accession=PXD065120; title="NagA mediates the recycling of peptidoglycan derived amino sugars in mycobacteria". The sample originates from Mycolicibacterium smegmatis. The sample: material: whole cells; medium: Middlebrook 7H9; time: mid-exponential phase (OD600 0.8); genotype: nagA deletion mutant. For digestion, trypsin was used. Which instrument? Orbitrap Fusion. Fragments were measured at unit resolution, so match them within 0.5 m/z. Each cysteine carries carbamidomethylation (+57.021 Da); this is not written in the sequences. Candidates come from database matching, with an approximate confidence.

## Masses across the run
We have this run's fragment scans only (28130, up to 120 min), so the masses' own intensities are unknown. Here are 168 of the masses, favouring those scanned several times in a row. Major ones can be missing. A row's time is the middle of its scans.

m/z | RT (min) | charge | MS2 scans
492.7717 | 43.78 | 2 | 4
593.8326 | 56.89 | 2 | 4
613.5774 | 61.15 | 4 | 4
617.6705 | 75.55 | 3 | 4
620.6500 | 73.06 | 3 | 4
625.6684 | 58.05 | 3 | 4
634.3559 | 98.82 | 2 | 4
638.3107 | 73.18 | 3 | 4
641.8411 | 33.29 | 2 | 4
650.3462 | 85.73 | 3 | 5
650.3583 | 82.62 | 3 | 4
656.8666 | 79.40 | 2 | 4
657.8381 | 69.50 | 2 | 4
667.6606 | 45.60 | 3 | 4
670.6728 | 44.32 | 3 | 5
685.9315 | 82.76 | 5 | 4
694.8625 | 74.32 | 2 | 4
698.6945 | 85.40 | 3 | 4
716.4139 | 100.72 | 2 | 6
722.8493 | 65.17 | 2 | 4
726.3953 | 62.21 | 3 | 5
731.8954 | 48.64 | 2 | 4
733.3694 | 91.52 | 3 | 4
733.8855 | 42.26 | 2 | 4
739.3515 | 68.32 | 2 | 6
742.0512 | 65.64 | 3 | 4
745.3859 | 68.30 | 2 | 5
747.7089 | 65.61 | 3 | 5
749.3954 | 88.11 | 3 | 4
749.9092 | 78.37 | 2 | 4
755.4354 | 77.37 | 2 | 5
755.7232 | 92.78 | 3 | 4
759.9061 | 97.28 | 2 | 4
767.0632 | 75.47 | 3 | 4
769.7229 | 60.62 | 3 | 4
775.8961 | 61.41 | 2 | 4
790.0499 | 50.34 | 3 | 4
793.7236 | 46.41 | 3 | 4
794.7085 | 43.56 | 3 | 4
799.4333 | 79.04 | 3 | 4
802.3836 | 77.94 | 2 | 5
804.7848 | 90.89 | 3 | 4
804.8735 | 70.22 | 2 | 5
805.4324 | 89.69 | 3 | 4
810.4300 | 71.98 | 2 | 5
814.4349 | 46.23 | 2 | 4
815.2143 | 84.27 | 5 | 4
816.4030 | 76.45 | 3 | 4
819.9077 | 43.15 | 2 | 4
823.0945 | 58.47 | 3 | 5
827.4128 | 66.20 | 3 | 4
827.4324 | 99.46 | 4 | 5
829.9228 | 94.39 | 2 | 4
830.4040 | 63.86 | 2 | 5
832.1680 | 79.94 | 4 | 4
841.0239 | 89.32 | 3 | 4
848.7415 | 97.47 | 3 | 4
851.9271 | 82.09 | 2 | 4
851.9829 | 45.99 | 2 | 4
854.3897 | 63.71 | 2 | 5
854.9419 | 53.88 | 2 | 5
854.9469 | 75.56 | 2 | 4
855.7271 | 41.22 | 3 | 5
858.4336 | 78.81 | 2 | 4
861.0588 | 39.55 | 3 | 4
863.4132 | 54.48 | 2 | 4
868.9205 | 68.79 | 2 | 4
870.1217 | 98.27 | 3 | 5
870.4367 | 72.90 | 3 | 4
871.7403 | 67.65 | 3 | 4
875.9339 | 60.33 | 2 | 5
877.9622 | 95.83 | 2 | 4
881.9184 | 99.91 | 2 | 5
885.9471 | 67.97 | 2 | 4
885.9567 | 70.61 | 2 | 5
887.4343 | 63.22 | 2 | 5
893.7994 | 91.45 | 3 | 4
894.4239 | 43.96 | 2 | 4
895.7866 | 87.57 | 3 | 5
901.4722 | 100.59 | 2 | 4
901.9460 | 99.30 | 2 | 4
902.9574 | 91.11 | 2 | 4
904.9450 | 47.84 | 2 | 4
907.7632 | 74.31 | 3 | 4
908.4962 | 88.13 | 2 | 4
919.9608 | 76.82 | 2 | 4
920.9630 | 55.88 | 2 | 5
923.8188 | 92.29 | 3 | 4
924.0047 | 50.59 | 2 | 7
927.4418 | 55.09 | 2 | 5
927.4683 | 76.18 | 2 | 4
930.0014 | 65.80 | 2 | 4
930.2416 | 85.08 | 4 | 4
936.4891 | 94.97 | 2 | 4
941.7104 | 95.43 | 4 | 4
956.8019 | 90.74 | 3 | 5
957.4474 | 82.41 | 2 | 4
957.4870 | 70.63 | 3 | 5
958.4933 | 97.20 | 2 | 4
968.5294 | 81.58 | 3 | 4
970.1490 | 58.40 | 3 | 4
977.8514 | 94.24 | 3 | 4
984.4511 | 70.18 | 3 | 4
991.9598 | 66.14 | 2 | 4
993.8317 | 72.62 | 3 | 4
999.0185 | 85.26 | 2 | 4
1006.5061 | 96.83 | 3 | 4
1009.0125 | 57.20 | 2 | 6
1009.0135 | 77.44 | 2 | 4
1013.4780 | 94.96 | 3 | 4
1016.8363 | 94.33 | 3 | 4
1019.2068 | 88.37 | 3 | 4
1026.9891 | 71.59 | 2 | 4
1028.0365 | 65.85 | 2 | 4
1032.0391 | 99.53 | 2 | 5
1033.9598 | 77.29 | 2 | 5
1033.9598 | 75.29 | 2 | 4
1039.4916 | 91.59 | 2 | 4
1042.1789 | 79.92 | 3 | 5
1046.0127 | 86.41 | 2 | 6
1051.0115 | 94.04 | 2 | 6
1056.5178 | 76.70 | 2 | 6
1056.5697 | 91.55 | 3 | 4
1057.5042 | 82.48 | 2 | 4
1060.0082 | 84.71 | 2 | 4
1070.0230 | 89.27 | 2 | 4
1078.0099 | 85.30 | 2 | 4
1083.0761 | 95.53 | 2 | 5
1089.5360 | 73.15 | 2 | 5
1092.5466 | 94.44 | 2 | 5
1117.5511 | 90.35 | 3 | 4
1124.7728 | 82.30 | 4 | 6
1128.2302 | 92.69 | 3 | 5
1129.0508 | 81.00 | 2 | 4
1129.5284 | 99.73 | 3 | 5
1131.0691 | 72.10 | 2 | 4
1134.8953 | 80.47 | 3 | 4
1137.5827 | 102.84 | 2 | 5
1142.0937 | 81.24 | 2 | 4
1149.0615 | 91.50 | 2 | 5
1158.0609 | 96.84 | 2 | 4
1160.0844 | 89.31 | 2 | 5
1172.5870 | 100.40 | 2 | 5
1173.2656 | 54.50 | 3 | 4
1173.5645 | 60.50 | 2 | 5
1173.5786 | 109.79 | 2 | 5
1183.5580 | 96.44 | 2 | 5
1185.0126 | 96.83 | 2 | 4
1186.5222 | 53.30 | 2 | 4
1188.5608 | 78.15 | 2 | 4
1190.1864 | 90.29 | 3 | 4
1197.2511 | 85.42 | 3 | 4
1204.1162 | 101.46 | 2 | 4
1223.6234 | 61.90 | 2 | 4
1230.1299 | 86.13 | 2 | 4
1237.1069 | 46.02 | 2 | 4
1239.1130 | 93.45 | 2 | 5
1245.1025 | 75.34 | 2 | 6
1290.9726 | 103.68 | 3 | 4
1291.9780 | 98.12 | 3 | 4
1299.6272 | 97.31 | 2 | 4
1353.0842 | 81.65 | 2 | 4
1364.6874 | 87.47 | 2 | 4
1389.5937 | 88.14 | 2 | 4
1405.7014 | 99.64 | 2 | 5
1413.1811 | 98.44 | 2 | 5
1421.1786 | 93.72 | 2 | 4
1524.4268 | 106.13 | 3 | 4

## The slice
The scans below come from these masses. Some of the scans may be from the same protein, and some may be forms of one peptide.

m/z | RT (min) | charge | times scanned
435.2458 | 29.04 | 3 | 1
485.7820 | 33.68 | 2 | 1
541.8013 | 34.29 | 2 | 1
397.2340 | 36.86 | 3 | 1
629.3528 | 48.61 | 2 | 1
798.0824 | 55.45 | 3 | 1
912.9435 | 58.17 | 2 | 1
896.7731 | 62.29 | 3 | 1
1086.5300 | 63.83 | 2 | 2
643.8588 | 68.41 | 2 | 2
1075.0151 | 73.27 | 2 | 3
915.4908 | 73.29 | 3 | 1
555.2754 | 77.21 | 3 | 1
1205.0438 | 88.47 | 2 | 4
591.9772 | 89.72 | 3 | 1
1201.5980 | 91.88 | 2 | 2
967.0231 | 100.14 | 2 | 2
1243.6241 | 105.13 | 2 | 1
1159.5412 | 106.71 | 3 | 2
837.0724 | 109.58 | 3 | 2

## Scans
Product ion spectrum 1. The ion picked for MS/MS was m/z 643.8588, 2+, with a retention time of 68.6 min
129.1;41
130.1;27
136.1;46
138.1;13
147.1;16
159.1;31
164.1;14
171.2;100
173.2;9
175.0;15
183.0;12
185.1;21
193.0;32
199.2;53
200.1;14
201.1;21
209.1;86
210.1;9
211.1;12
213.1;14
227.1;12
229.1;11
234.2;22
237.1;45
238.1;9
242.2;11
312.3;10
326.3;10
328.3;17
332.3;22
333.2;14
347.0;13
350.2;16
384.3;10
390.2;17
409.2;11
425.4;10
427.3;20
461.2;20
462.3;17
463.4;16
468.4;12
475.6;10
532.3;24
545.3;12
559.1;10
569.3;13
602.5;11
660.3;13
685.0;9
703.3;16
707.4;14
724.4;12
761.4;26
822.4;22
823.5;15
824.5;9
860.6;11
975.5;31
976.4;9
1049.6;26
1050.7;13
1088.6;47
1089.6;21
What each peak is: {"y1 +K": 147.1, "y2 +W": 333.2, "y3 +G": 390.2, "y4 +A": 461.2, "y5 +A": 532.3, "y6 +Q": 660.3, "y7 +T": 761.4, "y9 +DV": 975.5, "y10 +L": 1088.6, "b2 +VV": 199.2, "b3 +L": 312.3, "b4 +D": 427.3, "y1-H2O": 129.1, "b4-H2O": 409.2, "a2": 171.2, "immonium W": 159.1, "y9 13C": 976.4, "y10 13C": 1089.6}
Top candidate: VVLDVTQAAGWK, probability 0.99
Protein: Aminotransferase class V (MSMEI_0952, I7FXD8)

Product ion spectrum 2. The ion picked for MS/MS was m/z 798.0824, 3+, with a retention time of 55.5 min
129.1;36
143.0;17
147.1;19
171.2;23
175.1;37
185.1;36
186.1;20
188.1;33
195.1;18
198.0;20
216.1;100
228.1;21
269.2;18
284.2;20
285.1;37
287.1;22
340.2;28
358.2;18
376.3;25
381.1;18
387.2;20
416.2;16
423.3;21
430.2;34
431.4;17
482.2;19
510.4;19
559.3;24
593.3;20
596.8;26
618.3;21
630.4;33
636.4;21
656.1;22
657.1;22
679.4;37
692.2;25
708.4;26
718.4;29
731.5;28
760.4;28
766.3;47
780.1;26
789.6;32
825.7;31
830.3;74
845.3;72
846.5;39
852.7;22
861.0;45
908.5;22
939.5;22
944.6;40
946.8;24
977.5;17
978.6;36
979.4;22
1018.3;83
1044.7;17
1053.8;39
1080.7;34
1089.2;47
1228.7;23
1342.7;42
What each peak is: {"y1 +R": 175.1, "y4 +LAA": 430.2, "y5 +E": 559.3, "y6 +A": 630.4, "y7 +T": 731.5, "y8 +N": 845.3, "y8²⁺": 423.3, "y9 +V": 944.6, "y12 +GNL": 1228.7, "y13 +N": 1342.7, "y16²⁺ +LGH": 825.7, "y17²⁺ +A": 861.0, "y21²⁺": 1018.3, "y21³⁺": 679.4, "y22²⁺ +A": 1053.8, "y23²⁺ +A": 1089.2, "b2 +NT": 216.1, "b3 +A": 287.1, "b4 +A": 358.2, "y2-H2O": 228.1, "y22-H2O²⁺": 1044.7, "b3-H2O": 269.2, "b4-H2O": 340.2, "b20-H2O²⁺": 908.5, "a2": 188.1, "a5": 387.2, "y8 13C": 846.5}
Top candidate: NTAAGTGVALGHNGNLVNTAELAAR, probability 0.99
Protein: Amidophosphoribosyltransferase (purF, I7GEV3)

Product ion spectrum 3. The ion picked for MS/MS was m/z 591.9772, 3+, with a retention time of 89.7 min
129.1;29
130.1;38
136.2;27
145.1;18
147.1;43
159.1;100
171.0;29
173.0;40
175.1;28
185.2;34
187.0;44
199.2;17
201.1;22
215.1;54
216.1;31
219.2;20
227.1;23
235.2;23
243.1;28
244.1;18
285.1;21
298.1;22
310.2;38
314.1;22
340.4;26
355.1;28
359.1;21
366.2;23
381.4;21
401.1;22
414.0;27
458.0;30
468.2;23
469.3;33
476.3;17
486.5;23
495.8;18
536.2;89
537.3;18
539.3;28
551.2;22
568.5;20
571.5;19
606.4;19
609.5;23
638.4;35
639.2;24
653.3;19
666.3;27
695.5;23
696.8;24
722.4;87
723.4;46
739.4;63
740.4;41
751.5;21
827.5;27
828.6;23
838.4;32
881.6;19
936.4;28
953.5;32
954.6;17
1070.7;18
What each peak is: {"y1 +K": 147.1, "y2 +Y": 310.2, "y4 +SA": 468.2, "y5 +A": 539.3, "y6 +V": 638.4, "y7 +T": 739.4, "y8 +V": 838.4, "y9 +D": 953.5, "b3 +HLD": 366.2, "b5 +LG": 536.2, "b6 +W": 722.4, "b8 +VD": 936.4, "y1-H2O": 129.1, "y1-NH3": 130.1, "b11-H2O²⁺": 609.5, "immonium Y": 136.2, "immonium W": 159.1, "b5 13C": 537.3, "b6 13C": 723.4, "y9 13C": 954.6}
Top candidate: HLDLGWVDVTVASAYK, probability 0.99
Protein: Aminotransferase class V (MSMEI_0952, I7FXD8)

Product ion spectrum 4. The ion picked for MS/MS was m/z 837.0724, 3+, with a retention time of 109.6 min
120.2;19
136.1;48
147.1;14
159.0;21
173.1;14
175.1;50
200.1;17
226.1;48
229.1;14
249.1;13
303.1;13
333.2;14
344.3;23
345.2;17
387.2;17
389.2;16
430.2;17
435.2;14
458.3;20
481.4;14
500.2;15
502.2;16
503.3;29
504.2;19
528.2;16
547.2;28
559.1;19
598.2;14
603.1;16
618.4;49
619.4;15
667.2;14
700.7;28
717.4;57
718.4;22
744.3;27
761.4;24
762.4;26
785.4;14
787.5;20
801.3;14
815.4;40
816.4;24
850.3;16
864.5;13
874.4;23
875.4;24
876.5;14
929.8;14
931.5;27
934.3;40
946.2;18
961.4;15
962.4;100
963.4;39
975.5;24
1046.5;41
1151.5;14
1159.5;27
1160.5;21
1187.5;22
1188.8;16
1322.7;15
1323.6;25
What each peak is: {"y1 +R": 175.1, "y3 +GA": 303.1, "y5 +LM": 547.2, "y6 +A": 618.4, "y7 +V": 717.4, "y8 +V": 816.4, "y9 +D": 931.5, "y10 +D": 1046.5, "y11 +L": 1159.5, "y12 +Y": 1322.7, "b3 +DDR": 387.2, "b4 +D": 502.2, "b6 +IE": 744.3, "b7 +A": 815.4, "b8 +F": 962.4, "b10 +PQ": 1187.5, "y2-NH3": 229.1, "y16-H2O²⁺": 874.4, "b5-NH3": 598.2, "immonium Y": 136.1, "y6 13C": 619.4, "y7 13C": 718.4, "b8 13C": 963.4, "y11 13C": 1160.5}
Top candidate: DDRDIEAFPQYLDDVVALMGAR, probability 0.99
Protein: Luciferase-like monooxygenase (MSMEI_4902, I7GDC7)

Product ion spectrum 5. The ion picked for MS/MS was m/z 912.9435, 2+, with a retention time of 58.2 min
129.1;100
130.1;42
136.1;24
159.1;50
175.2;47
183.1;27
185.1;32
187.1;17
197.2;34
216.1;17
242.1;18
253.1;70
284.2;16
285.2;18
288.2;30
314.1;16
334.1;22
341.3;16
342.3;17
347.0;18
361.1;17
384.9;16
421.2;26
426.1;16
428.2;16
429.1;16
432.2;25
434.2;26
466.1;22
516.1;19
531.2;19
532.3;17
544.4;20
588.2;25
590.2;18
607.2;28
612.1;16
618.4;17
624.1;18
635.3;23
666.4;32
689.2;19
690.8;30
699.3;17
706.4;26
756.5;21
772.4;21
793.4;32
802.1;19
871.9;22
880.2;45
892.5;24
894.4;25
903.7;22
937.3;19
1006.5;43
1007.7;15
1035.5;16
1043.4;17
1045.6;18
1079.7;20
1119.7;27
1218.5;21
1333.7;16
What each peak is: {"y7": 635.3, "y8 +A": 706.4, "y9 +S": 793.4, "y10 +V": 892.5, "y11 +N": 1006.5, "y12 +I": 1119.7, "y13 +V": 1218.5, "y14 +D": 1333.7, "b2 +WM[+15.9949]": 334.1, "b3 +S": 421.2, "b5 +AD": 607.2, "y1-H2O": 129.1, "y7-NH3": 618.4}
Top candidate: WM[+15.9949]SADVINVSASGSSVAK, probability 0.99
Protein: Aspartate carbamoyltransferase catalytic subunit (pyrB, A0QWS1)

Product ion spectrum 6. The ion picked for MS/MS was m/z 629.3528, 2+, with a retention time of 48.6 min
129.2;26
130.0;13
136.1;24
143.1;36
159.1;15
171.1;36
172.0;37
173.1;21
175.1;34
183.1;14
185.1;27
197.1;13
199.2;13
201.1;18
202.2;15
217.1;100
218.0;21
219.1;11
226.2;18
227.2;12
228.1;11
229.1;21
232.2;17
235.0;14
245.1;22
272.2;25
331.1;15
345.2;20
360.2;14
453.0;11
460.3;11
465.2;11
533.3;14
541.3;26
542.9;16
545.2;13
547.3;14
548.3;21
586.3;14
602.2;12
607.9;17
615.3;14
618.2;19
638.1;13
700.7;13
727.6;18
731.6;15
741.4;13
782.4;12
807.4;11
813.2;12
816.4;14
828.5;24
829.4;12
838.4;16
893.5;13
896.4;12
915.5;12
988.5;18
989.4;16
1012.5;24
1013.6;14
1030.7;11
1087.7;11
What each peak is: {"y1 +R": 175.1, "y2 +P": 272.2, "y5 +GVL": 541.3, "y7 +TV": 741.4, "y8 +S": 828.5, "y9 +C": 988.5, "b2 +AV": 171.1, "b6": 618.2, "a2": 143.1, "y8 13C": 829.4}
Top candidate: AVVCSTVGVLPR, probability 0.99
Protein: Alcohol dehydrogenase (MSMEG_2048, A0QU20)

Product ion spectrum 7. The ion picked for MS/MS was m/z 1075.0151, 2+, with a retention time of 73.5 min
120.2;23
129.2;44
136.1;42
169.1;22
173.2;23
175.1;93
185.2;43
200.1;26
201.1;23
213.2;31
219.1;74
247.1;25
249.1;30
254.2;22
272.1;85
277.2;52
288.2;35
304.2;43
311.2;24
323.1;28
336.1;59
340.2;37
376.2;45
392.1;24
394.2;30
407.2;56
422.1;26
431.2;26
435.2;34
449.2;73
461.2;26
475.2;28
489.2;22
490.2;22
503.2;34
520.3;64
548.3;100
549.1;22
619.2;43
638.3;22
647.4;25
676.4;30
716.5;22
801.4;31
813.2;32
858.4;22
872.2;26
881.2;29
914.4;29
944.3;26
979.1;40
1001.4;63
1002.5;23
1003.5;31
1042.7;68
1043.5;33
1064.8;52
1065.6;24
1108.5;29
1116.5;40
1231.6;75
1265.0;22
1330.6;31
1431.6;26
What each peak is: {"y1 +R": 175.1, "y2 +I": 288.2, "y5 +QME": 676.4, "y7 +TH": 914.4, "y8 +S": 1001.4, "y9 +D": 1116.5, "y10 +D": 1231.6, "y11 +V": 1330.6, "y12 +T": 1431.6, "y12²⁺": 716.5, "b3 +VGD": 272.1, "b4 +Y": 435.2, "b6 +LV": 647.4, "b3-H2O": 254.2, "a2": 129.2, "a4": 407.2, "a5": 520.3, "y4 or b5": 548.3, "b8-H2O or y14²⁺": 801.4, "immonium Y": 136.1, "y8 13C": 1002.5}
Top candidate: VGDYLVATVDDSTHQMEIR, probability 0.99
Protein: ErfK/YbiS/YcfS/YnhG family protein (MSMEI_0226, I7FVU1)

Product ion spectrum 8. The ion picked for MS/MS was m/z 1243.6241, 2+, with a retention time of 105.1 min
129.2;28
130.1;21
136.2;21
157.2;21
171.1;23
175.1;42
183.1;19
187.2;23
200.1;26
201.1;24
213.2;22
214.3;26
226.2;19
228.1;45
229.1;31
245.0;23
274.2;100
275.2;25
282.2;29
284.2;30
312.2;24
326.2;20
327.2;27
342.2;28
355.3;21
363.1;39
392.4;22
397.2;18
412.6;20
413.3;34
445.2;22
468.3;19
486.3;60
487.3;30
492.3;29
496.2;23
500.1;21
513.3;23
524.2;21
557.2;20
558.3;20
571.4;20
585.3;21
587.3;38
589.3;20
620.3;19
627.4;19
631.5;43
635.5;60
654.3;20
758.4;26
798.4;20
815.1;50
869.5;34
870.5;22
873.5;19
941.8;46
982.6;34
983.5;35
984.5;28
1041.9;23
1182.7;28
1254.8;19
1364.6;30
What each peak is: {"y1 +R": 175.1, "y2 +V": 274.2, "y4 +PD": 486.3, "y5 +T": 587.3, "y9": 982.6, "y11 +SI": 1182.7, "y12²⁺ +A": 627.4, "b4": 327.2, "b6 +DA": 513.3, "y4-H2O": 468.3, "a2": 129.2, "b2 or y1-H2O": 157.2}
Top candidate: GVGLDALTDDEFASINPALTPDVR, probability 0.90
Protein: Argininosuccinate lyase (argH, A0QYS5)

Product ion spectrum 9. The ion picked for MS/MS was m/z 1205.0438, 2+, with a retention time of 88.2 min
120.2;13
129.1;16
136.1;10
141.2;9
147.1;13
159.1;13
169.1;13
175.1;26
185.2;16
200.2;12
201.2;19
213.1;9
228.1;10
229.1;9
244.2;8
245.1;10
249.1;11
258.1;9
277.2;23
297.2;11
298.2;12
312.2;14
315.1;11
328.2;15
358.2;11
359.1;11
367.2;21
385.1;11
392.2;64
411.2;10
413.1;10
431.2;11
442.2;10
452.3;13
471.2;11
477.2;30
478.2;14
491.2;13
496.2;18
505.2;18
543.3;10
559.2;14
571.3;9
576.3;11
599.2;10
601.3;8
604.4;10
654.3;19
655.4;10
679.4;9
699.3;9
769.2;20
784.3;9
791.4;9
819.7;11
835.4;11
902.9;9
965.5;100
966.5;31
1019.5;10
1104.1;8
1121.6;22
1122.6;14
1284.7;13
What each peak is: {"y1 +K": 147.1, "y3 +GY": 367.2, "y4 +E": 496.2, "y6 +SA": 654.3, "y7 +D": 769.2, "y9 +PV": 965.5, "y11 +GV": 1121.6, "y12 +Y": 1284.7, "b2 +FE": 277.2, "b3 +D": 392.2, "b4 +I": 505.2, "b5 +V": 604.4, "y1-H2O": 129.1, "a2": 249.1, "a4": 477.2, "a5": 576.3, "immonium Y": 136.1, "y6 13C": 655.4, "y9 13C": 966.5, "y11 13C": 1122.6}
Top candidate: FEDIVMDSSTYGVPVDSAEGYK, probability 0.99
Protein: ErfK/YbiS/YcfS/YnhG family protein (MSMEI_0226, I7FVU1)

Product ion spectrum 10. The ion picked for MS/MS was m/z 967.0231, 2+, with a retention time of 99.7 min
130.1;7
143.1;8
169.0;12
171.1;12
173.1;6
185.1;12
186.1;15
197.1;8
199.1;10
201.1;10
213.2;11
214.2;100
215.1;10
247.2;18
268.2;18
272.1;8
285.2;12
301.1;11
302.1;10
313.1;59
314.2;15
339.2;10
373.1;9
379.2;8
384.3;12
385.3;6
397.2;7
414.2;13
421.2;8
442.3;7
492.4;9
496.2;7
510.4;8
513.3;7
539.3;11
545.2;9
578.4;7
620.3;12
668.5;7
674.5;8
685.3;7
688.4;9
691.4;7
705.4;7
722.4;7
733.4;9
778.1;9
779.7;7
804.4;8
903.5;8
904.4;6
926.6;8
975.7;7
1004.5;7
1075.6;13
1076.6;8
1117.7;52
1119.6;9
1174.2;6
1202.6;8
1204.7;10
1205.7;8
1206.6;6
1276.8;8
What each peak is: {"y2 +ID": 247.2, "b2 +VN": 214.2, "b3 +V": 313.1, "b4 +A": 384.3, "b5 +E": 513.3, "b7 +GD": 685.3, "b2-NH3": 197.1, "b5-NH3": 496.2, "b7-NH3": 668.5, "a2": 186.1, "a3": 285.2}
Top candidate: VNVAEGDVIQAGHLIAVID, probability 0.90
Protein: Biotinylated protein TB7.3 homolog (MSMEG_1917, Q9XCD6)

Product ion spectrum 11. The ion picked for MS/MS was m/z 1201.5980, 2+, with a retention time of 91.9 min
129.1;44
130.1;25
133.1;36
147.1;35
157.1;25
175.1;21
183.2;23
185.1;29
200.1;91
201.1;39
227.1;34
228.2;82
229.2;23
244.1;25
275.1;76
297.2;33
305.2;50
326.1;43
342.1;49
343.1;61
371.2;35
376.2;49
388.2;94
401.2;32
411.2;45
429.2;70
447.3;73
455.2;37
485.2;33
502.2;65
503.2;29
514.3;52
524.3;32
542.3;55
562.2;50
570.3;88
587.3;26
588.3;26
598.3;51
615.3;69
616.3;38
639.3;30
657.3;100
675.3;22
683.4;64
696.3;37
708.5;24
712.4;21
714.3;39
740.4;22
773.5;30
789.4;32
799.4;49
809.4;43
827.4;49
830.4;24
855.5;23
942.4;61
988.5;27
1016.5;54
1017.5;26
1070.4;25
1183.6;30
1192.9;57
What each peak is: {"y1 +K": 147.1, "y3 +GT": 305.2, "y4 +A": 376.2, "y5 +A": 447.3, "y6 +D": 562.2, "y7 +I": 675.3, "y8 +N": 789.4, "b2 +WR": 343.1, "b5 +PQD": 683.4, "b6 +F": 830.4, "b7 +W": 1016.5, "b11²⁺": 708.5, "y1-H2O": 129.1, "b2-NH3": 326.1, "b14-H2O²⁺": 855.5, "a7": 988.5, "parent-H2O²⁺": 1192.9, "b7 13C": 1017.5}
Top candidate: WRPQDFWPSNTVVNIDAAGTK, probability 0.99
Protein: ErfK/YbiS/YcfS/YnhG family protein (MSMEI_0226, I7FVU1)

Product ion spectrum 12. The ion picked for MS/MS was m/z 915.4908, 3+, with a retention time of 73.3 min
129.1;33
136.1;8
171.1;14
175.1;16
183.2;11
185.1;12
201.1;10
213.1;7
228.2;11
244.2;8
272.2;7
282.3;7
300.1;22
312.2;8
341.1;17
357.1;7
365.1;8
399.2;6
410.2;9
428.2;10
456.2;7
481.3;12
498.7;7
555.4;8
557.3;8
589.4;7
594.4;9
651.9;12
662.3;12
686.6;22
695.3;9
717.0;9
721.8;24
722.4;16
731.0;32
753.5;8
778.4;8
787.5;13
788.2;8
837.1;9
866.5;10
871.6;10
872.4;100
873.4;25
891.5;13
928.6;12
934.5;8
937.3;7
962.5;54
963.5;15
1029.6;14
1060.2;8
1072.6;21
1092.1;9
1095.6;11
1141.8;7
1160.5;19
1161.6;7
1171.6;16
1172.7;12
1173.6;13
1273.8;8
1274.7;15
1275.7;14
What each peak is: {"y1 +R": 175.1, "y6": 662.3, "y8 +PI": 872.4, "y10 +SI": 1072.6, "y11 +V": 1171.6, "b2²⁺ +LR": 136.1, "b6": 778.4, "b7 +L": 891.5, "b8 +A": 962.5, "b10²⁺ +PQ": 594.4, "b11²⁺ +D": 651.9, "b13²⁺ +SA": 731.0, "b14²⁺ +I": 787.5, "b15²⁺ +V": 837.1, "b17²⁺ +SI": 937.3, "y22-H2O²⁺": 1160.5, "b16-H2O²⁺": 871.6, "a8": 934.5, "b12²⁺ or b19³⁺": 695.3, "y14²⁺ or b13-H2O²⁺": 721.8, "b8 13C": 963.5, "y11 13C": 1172.7}
Top candidate: LRHELELAPQDSAIVSIPITGAEER, probability 0.99
Protein: Aminotransferase class V (MSMEI_0952, I7FXD8)

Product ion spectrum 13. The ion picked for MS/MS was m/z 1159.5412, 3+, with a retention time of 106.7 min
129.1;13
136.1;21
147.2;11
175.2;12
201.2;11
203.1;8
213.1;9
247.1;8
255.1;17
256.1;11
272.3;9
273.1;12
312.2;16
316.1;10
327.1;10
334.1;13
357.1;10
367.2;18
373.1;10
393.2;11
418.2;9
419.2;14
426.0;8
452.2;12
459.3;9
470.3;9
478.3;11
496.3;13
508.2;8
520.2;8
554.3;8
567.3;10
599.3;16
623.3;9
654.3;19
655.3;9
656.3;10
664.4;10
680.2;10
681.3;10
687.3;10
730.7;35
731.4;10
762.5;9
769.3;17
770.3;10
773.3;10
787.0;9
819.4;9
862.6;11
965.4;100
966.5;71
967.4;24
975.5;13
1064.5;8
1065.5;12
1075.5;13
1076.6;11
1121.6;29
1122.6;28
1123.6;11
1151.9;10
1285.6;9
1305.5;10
Compared with scan 9, this peptide measures about 1067.53 Da heavier. Shared peaks include scan 9's y1, y3, y4, y6, y7, y9 and y11.
What each peak is: {"y1 +K": 147.2, "y3 +GY": 367.2, "y4 +E": 496.3, "y5 +A": 567.3, "y6 +S": 654.3, "y7 +D": 769.3, "y9 +PV": 965.4, "y10 +V": 1064.5, "y11 +G": 1121.6, "b3 +NGT": 273.1, "b5 +YY": 599.3, "b12²⁺": 730.7, "b13²⁺ +I": 787.0, "b23²⁺": 1305.5, "y1-H2O": 129.1, "b3-H2O": 255.1, "b4-H2O": 418.2, "b4-NH3": 419.2, "b6-NH3": 681.3, "immonium Y": 136.1, "y6 13C": 655.3, "y7 13C": 770.3, "y9 13C": 966.5}
Top candidate: NGTYYVLEKFEDIVMDSSTYGVPVDSAEGYK, probability 0.90
Protein: ErfK/YbiS/YcfS/YnhG family protein (MSMEI_0226, I7FVU1)

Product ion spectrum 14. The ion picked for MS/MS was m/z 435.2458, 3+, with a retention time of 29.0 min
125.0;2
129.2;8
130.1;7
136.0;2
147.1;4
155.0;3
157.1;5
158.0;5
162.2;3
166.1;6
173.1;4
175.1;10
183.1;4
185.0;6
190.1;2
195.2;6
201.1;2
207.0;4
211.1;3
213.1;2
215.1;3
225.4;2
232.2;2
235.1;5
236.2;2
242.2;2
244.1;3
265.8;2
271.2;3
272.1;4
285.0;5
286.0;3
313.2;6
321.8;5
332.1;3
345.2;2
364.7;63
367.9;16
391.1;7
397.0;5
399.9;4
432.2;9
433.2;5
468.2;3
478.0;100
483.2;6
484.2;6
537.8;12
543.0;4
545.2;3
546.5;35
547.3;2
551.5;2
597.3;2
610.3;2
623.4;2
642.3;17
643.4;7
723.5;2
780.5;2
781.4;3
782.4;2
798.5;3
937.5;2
What each peak is: {"y1 +R": 175.1, "y2 +G": 232.2, "y3 +L": 345.2, "y4 +S": 432.2, "y5 +L": 545.2, "y6 +P": 642.3, "y6²⁺": 321.8, "y7 +R": 798.5, "y7²⁺": 399.9, "y9²⁺ +GV": 478.0, "y10²⁺ +H": 546.5, "y10³⁺": 364.7, "b2 +DP": 213.1, "y1-H2O": 157.1, "a2": 185.0, "y10-NH3²⁺ or y10-H2O²⁺": 537.8, "y6 13C": 643.4}
Top candidate: DPHGVRPLSLGR, probability 0.99
Protein: Amidophosphoribosyltransferase (purF, I7GEV3)

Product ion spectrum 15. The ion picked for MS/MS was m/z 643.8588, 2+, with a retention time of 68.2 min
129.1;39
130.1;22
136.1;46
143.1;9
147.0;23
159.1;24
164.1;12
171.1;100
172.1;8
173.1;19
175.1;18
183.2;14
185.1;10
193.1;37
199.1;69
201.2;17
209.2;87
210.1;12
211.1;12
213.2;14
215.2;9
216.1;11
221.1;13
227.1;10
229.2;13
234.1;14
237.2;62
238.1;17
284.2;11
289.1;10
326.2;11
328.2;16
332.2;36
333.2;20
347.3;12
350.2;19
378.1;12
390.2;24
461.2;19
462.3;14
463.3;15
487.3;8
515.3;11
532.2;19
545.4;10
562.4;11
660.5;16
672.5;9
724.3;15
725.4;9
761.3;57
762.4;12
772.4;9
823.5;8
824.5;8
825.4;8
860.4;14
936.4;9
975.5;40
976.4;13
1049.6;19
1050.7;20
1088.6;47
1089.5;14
Same precursor as scan 1 and at about the same time. Recurring here: that scan's y1, y2, y3, y4, y5, y7, y9 and y10.
What each peak is: {"y1 +K": 147.0, "y2 +W": 333.2, "y3 +G": 390.2, "y4 +A": 461.2, "y5 +A": 532.2, "y7 +TQ": 761.3, "y8 +V": 860.4, "y9 +D": 975.5, "y10 +L": 1088.6, "b2 +VV": 199.1, "y1-H2O": 129.1, "b10-H2O": 936.4, "a2": 171.1, "a3": 284.2, "immonium W": 159.1, "y7 13C": 762.4, "y9 13C": 976.4, "y10 13C": 1089.5}
Top candidate: VVLDVTQAAGWK, probability 0.99
Protein: Aminotransferase class V (MSMEI_0952, I7FXD8)

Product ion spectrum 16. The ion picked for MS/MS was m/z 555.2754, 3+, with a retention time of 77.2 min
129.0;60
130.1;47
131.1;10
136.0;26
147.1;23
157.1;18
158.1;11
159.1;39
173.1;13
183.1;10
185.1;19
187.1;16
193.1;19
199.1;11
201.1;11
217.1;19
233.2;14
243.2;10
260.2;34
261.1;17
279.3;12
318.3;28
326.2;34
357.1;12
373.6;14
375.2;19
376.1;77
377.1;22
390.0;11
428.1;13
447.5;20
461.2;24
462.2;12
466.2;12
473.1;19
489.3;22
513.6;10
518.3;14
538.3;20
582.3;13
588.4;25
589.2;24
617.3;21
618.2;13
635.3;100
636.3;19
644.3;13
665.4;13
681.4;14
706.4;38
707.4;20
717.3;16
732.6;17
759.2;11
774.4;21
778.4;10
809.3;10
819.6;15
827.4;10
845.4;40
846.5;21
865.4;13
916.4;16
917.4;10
What each peak is: {"y1 +K": 147.1, "y2 +I": 260.2, "y3 +D": 375.2, "y4 +Y": 538.3, "y5 +P": 635.3, "y5²⁺": 318.3, "y6 +A": 706.4, "b3 +STH": 326.2, "b6 +FDW": 774.4, "b7 +A": 845.4, "y1-H2O": 129.0, "y2-NH3": 243.2, "y5-H2O": 617.3, "b7-H2O": 827.4, "immonium Y": 136.0, "immonium W": 159.1, "y5 13C": 636.3, "y6 13C": 707.4, "b7 13C": 846.5}
Top candidate: STHFDWALAPYDIK, probability 0.99
Protein: Argininosuccinate lyase (argH, A0QYS5)

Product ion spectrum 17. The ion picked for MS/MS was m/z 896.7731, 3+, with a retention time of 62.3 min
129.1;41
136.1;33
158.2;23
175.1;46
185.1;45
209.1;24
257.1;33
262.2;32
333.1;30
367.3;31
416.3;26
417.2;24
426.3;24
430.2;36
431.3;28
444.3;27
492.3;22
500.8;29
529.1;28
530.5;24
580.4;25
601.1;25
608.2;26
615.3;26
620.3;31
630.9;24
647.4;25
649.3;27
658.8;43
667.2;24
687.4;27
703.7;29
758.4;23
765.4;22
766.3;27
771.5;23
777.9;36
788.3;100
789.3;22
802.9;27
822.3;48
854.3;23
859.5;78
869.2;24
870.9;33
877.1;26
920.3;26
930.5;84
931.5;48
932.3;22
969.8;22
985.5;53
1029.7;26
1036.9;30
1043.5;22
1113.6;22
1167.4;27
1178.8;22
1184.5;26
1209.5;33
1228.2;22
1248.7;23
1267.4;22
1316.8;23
What each peak is: {"y1 +R": 175.1, "y2 +S": 262.2, "y3 +A": 333.1, "y4 +P": 430.2, "y6 +EQ": 687.4, "y7 +T": 788.3, "y8 +A": 859.5, "y9 +A": 930.5, "y10 +I": 1043.5, "y23²⁺": 1184.5, "b2 +HA": 209.1, "b8": 765.4, "b9 +G": 822.3, "b10 +Y": 985.5, "b23²⁺": 1178.8, "b17-H2O²⁺": 870.9, "b25-H2O²⁺": 1248.7, "immonium Y": 136.1, "y7 13C": 789.3, "y9 13C": 931.5}
Top candidate: HAIGADSLGYISQQGM[+15.9949]IAATEQPASR, probability 0.99
Protein: Amidophosphoribosyltransferase (purF, I7GEV3)

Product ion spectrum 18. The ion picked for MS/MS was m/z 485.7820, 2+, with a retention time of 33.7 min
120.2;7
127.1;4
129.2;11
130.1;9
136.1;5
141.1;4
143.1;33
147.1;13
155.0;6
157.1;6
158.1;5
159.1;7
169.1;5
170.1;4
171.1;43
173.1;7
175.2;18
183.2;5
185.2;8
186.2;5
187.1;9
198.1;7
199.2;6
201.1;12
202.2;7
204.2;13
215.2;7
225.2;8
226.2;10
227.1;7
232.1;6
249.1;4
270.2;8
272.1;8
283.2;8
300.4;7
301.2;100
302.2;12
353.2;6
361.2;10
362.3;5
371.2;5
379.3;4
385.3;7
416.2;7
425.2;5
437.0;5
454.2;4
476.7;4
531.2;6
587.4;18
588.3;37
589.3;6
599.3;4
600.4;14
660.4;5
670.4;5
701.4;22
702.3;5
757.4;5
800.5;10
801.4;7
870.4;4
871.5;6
What each peak is: {"y1 +K": 147.1, "y2 +G": 204.2, "y3 +P": 301.2, "y4 +D": 416.2, "y6 +IA": 600.4, "y7 +T": 701.4, "y8 +V": 800.5, "y9 +A": 871.5, "b2 +VA": 171.1, "b3 +V": 270.2, "b4 +T": 371.2, "b7 +IAD": 670.4, "y1-H2O": 129.2, "y2-NH3": 187.1, "y3-H2O": 283.2, "b4-H2O": 353.2, "a2": 143.1, "y7 13C": 702.3}
Top candidate: VAVTIADPGK, probability 0.99
Protein: Pyridoxamine 5'-phosphate oxidase-related FMN-binding protein (MSMEI_2722, I7FCE2)

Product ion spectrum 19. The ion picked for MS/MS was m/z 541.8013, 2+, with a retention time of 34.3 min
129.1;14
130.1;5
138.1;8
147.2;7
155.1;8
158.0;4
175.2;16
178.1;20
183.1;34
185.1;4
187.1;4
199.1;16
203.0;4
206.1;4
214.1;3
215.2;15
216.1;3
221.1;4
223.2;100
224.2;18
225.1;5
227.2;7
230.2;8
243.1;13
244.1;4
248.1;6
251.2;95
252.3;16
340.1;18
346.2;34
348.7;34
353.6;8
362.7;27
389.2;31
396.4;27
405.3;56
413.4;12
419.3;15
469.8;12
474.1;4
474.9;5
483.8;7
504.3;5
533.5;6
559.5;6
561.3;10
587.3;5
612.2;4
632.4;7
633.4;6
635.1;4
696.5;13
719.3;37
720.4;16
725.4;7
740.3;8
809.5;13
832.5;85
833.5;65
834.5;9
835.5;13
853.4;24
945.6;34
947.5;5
What each peak is: {"y1 +R": 175.2, "y3 +LT": 389.2, "y5 +GD": 561.3, "y6 +A": 632.4, "y7 +S": 719.3, "y8 +L": 832.5, "y9 +L": 945.6, "b2 +HL": 251.2, "y1-NH3": 158.0, "b3-H2O": 346.2, "a2": 223.2, "y7 13C": 720.4}
Top candidate: HLLSAGDLTR, probability 0.99
Protein: Aspartate carbamoyltransferase catalytic subunit (pyrB, A0QWS1)

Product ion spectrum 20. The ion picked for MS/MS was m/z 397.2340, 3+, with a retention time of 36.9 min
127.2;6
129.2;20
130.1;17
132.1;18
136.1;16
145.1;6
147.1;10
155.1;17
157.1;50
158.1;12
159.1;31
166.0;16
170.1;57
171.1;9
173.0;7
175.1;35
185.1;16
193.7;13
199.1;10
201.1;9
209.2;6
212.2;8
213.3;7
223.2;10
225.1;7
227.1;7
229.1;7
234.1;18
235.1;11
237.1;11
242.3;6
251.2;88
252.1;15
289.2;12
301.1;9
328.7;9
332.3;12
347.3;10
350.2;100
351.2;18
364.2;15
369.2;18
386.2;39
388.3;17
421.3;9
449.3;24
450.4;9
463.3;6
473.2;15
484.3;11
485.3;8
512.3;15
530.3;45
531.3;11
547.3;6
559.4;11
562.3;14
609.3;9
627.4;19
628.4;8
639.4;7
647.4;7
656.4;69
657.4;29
What each peak is: {"y1 +R": 175.1, "y2 +N": 289.2, "y2²⁺": 145.1, "y3 +P": 386.2, "y4 +S": 473.2, "y5 +G": 530.3, "y6 +P": 627.4, "b2 +LH": 251.2, "b3 +V": 350.2, "b4 +V": 449.3, "b4²⁺": 225.1, "b5 +L": 562.3, "y1-H2O": 157.1, "y3-NH3": 369.2, "a2": 223.2, "a4": 421.3, "b3 13C": 351.2, "b4 13C": 450.4, "y5 13C": 531.3, "y6 13C": 628.4}
Top candidate: LHVVLPGSPNR with an M+1 precursor, probability 0.90 or AIVLHPGPMVR, probability 0.05
The fragments do not clearly separate these candidates.
Protein: Fatty acid synthase (MSMEI_4637, I7GCU8)

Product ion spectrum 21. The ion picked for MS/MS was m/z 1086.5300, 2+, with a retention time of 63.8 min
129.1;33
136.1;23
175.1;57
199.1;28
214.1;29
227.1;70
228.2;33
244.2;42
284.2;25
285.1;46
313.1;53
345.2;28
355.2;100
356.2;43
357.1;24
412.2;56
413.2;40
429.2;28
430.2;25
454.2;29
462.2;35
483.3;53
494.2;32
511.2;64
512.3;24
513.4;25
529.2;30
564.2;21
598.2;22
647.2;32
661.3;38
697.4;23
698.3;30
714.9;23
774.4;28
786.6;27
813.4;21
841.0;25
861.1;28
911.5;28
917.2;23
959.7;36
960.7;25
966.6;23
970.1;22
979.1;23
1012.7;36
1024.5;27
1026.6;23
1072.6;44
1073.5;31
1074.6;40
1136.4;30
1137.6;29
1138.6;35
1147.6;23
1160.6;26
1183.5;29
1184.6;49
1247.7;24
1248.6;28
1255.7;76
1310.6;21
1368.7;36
What each peak is: {"y1 +R": 175.1, "y4 +TAD": 462.2, "y6 +AQ": 661.3, "y7 +L": 774.4, "y8 +H": 911.5, "y9 +T": 1012.7, "y11 +AT": 1184.6, "y12 +A": 1255.7, "y13 +L": 1368.7, "y16²⁺ +ADA": 813.4, "b3 +TDQ": 345.2, "b12": 1160.6, "b2-H2O": 199.1, "b4-NH3": 429.2, "b5-H2O": 529.2}
Top candidate: TDQTTADALAATTHLAQTADR, probability 0.99
Protein: Luciferase-like monooxygenase (MSMEI_4902, I7GDC7)

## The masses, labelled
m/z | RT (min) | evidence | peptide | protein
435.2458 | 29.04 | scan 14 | DPHGVRPLSLGR | purF
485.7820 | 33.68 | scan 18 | VAVTIADPGK | Pyridoxamine 5'-phosphate oxidase-related FMN-binding protein (I7FCE2)
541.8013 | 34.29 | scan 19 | HLLSAGDLTR | pyrB
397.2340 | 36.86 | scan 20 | LHVVLPGSPNR with an M+1 precursor | Fatty acid synthase (I7GCU8)
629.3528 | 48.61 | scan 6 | AVVCSTVGVLPR | Alcohol dehydrogenase (A0QU20)
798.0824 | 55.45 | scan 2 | NTAAGTGVALGHNGNLVNTAELAAR | purF
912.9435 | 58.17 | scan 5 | WM[+15.9949]SADVINVSASGSSVAK | pyrB
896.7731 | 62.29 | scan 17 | HAIGADSLGYISQQGM[+15.9949]IAATEQPASR | purF
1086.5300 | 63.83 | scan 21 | TDQTTADALAATTHLAQTADR | Luciferase-like monooxygenase (I7GDC7)
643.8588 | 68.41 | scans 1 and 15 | VVLDVTQAAGWK | Aminotransferase class V (I7FXD8)
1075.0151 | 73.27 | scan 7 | VGDYLVATVDDSTHQMEIR | ErfK/YbiS/YcfS/YnhG family protein (I7FVU1)
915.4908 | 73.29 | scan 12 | LRHELELAPQDSAIVSIPITGAEER | Aminotransferase class V (I7FXD8)
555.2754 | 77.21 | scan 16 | STHFDWALAPYDIK | argH
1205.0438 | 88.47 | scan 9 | FEDIVMDSSTYGVPVDSAEGYK | ErfK/YbiS/YcfS/YnhG family protein (I7FVU1)
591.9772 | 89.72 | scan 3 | HLDLGWVDVTVASAYK | Aminotransferase class V (I7FXD8)
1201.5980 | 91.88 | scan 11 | WRPQDFWPSNTVVNIDAAGTK | ErfK/YbiS/YcfS/YnhG family protein (I7FVU1)
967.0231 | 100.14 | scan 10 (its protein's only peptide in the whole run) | VNVAEGDVIQAGHLIAVID | MSMEG_1917 (rests on one peptide)
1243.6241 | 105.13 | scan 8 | GVGLDALTDDEFASINPALTPDVR | argH
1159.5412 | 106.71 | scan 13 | NGTYYVLEKFEDIVMDSSTYGVPVDSAEGYK | ErfK/YbiS/YcfS/YnhG family protein (I7FVU1)
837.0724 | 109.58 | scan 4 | DDRDIEAFPQYLDDVVALMGAR | Luciferase-like monooxygenase (I7GDC7)

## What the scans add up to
- Scans 1, 3, 12 and 15: 3 peptides of Aminotransferase class V (MSMEI_0952, I7FXD8). These scans cover residues 166-193 and 283-307 of its 346 residues.
- Scans 2, 14 and 17: 3 peptides of Amidophosphoribosyltransferase (purF, I7GEV3). These scans cover residues 107-131, 196-207 and 435-460 of its 511 residues.
- Scans 4 and 21: 2 peptides of Luciferase-like monooxygenase (MSMEI_4902, I7GDC7). These scans cover residues 13-33 and 126-147 of its 349 residues.
- Scans 5 and 19: 2 peptides of Aspartate carbamoyltransferase catalytic subunit (pyrB, A0QWS1). These scans cover residues 5-14 and 68-85 of its 318 residues.
- Scans 7, 9, 11 and 13: 4 peptides of ErfK/YbiS/YcfS/YnhG family protein (MSMEI_0226, I7FVU1). These scans cover residues 177-197, 202-220 and 244-274 of its 352 residues.
- Scans 8 and 16: 2 peptides of Argininosuccinate lyase (argH, A0QYS5). These scans cover residues 27-40 and 404-427 of its 469 residues.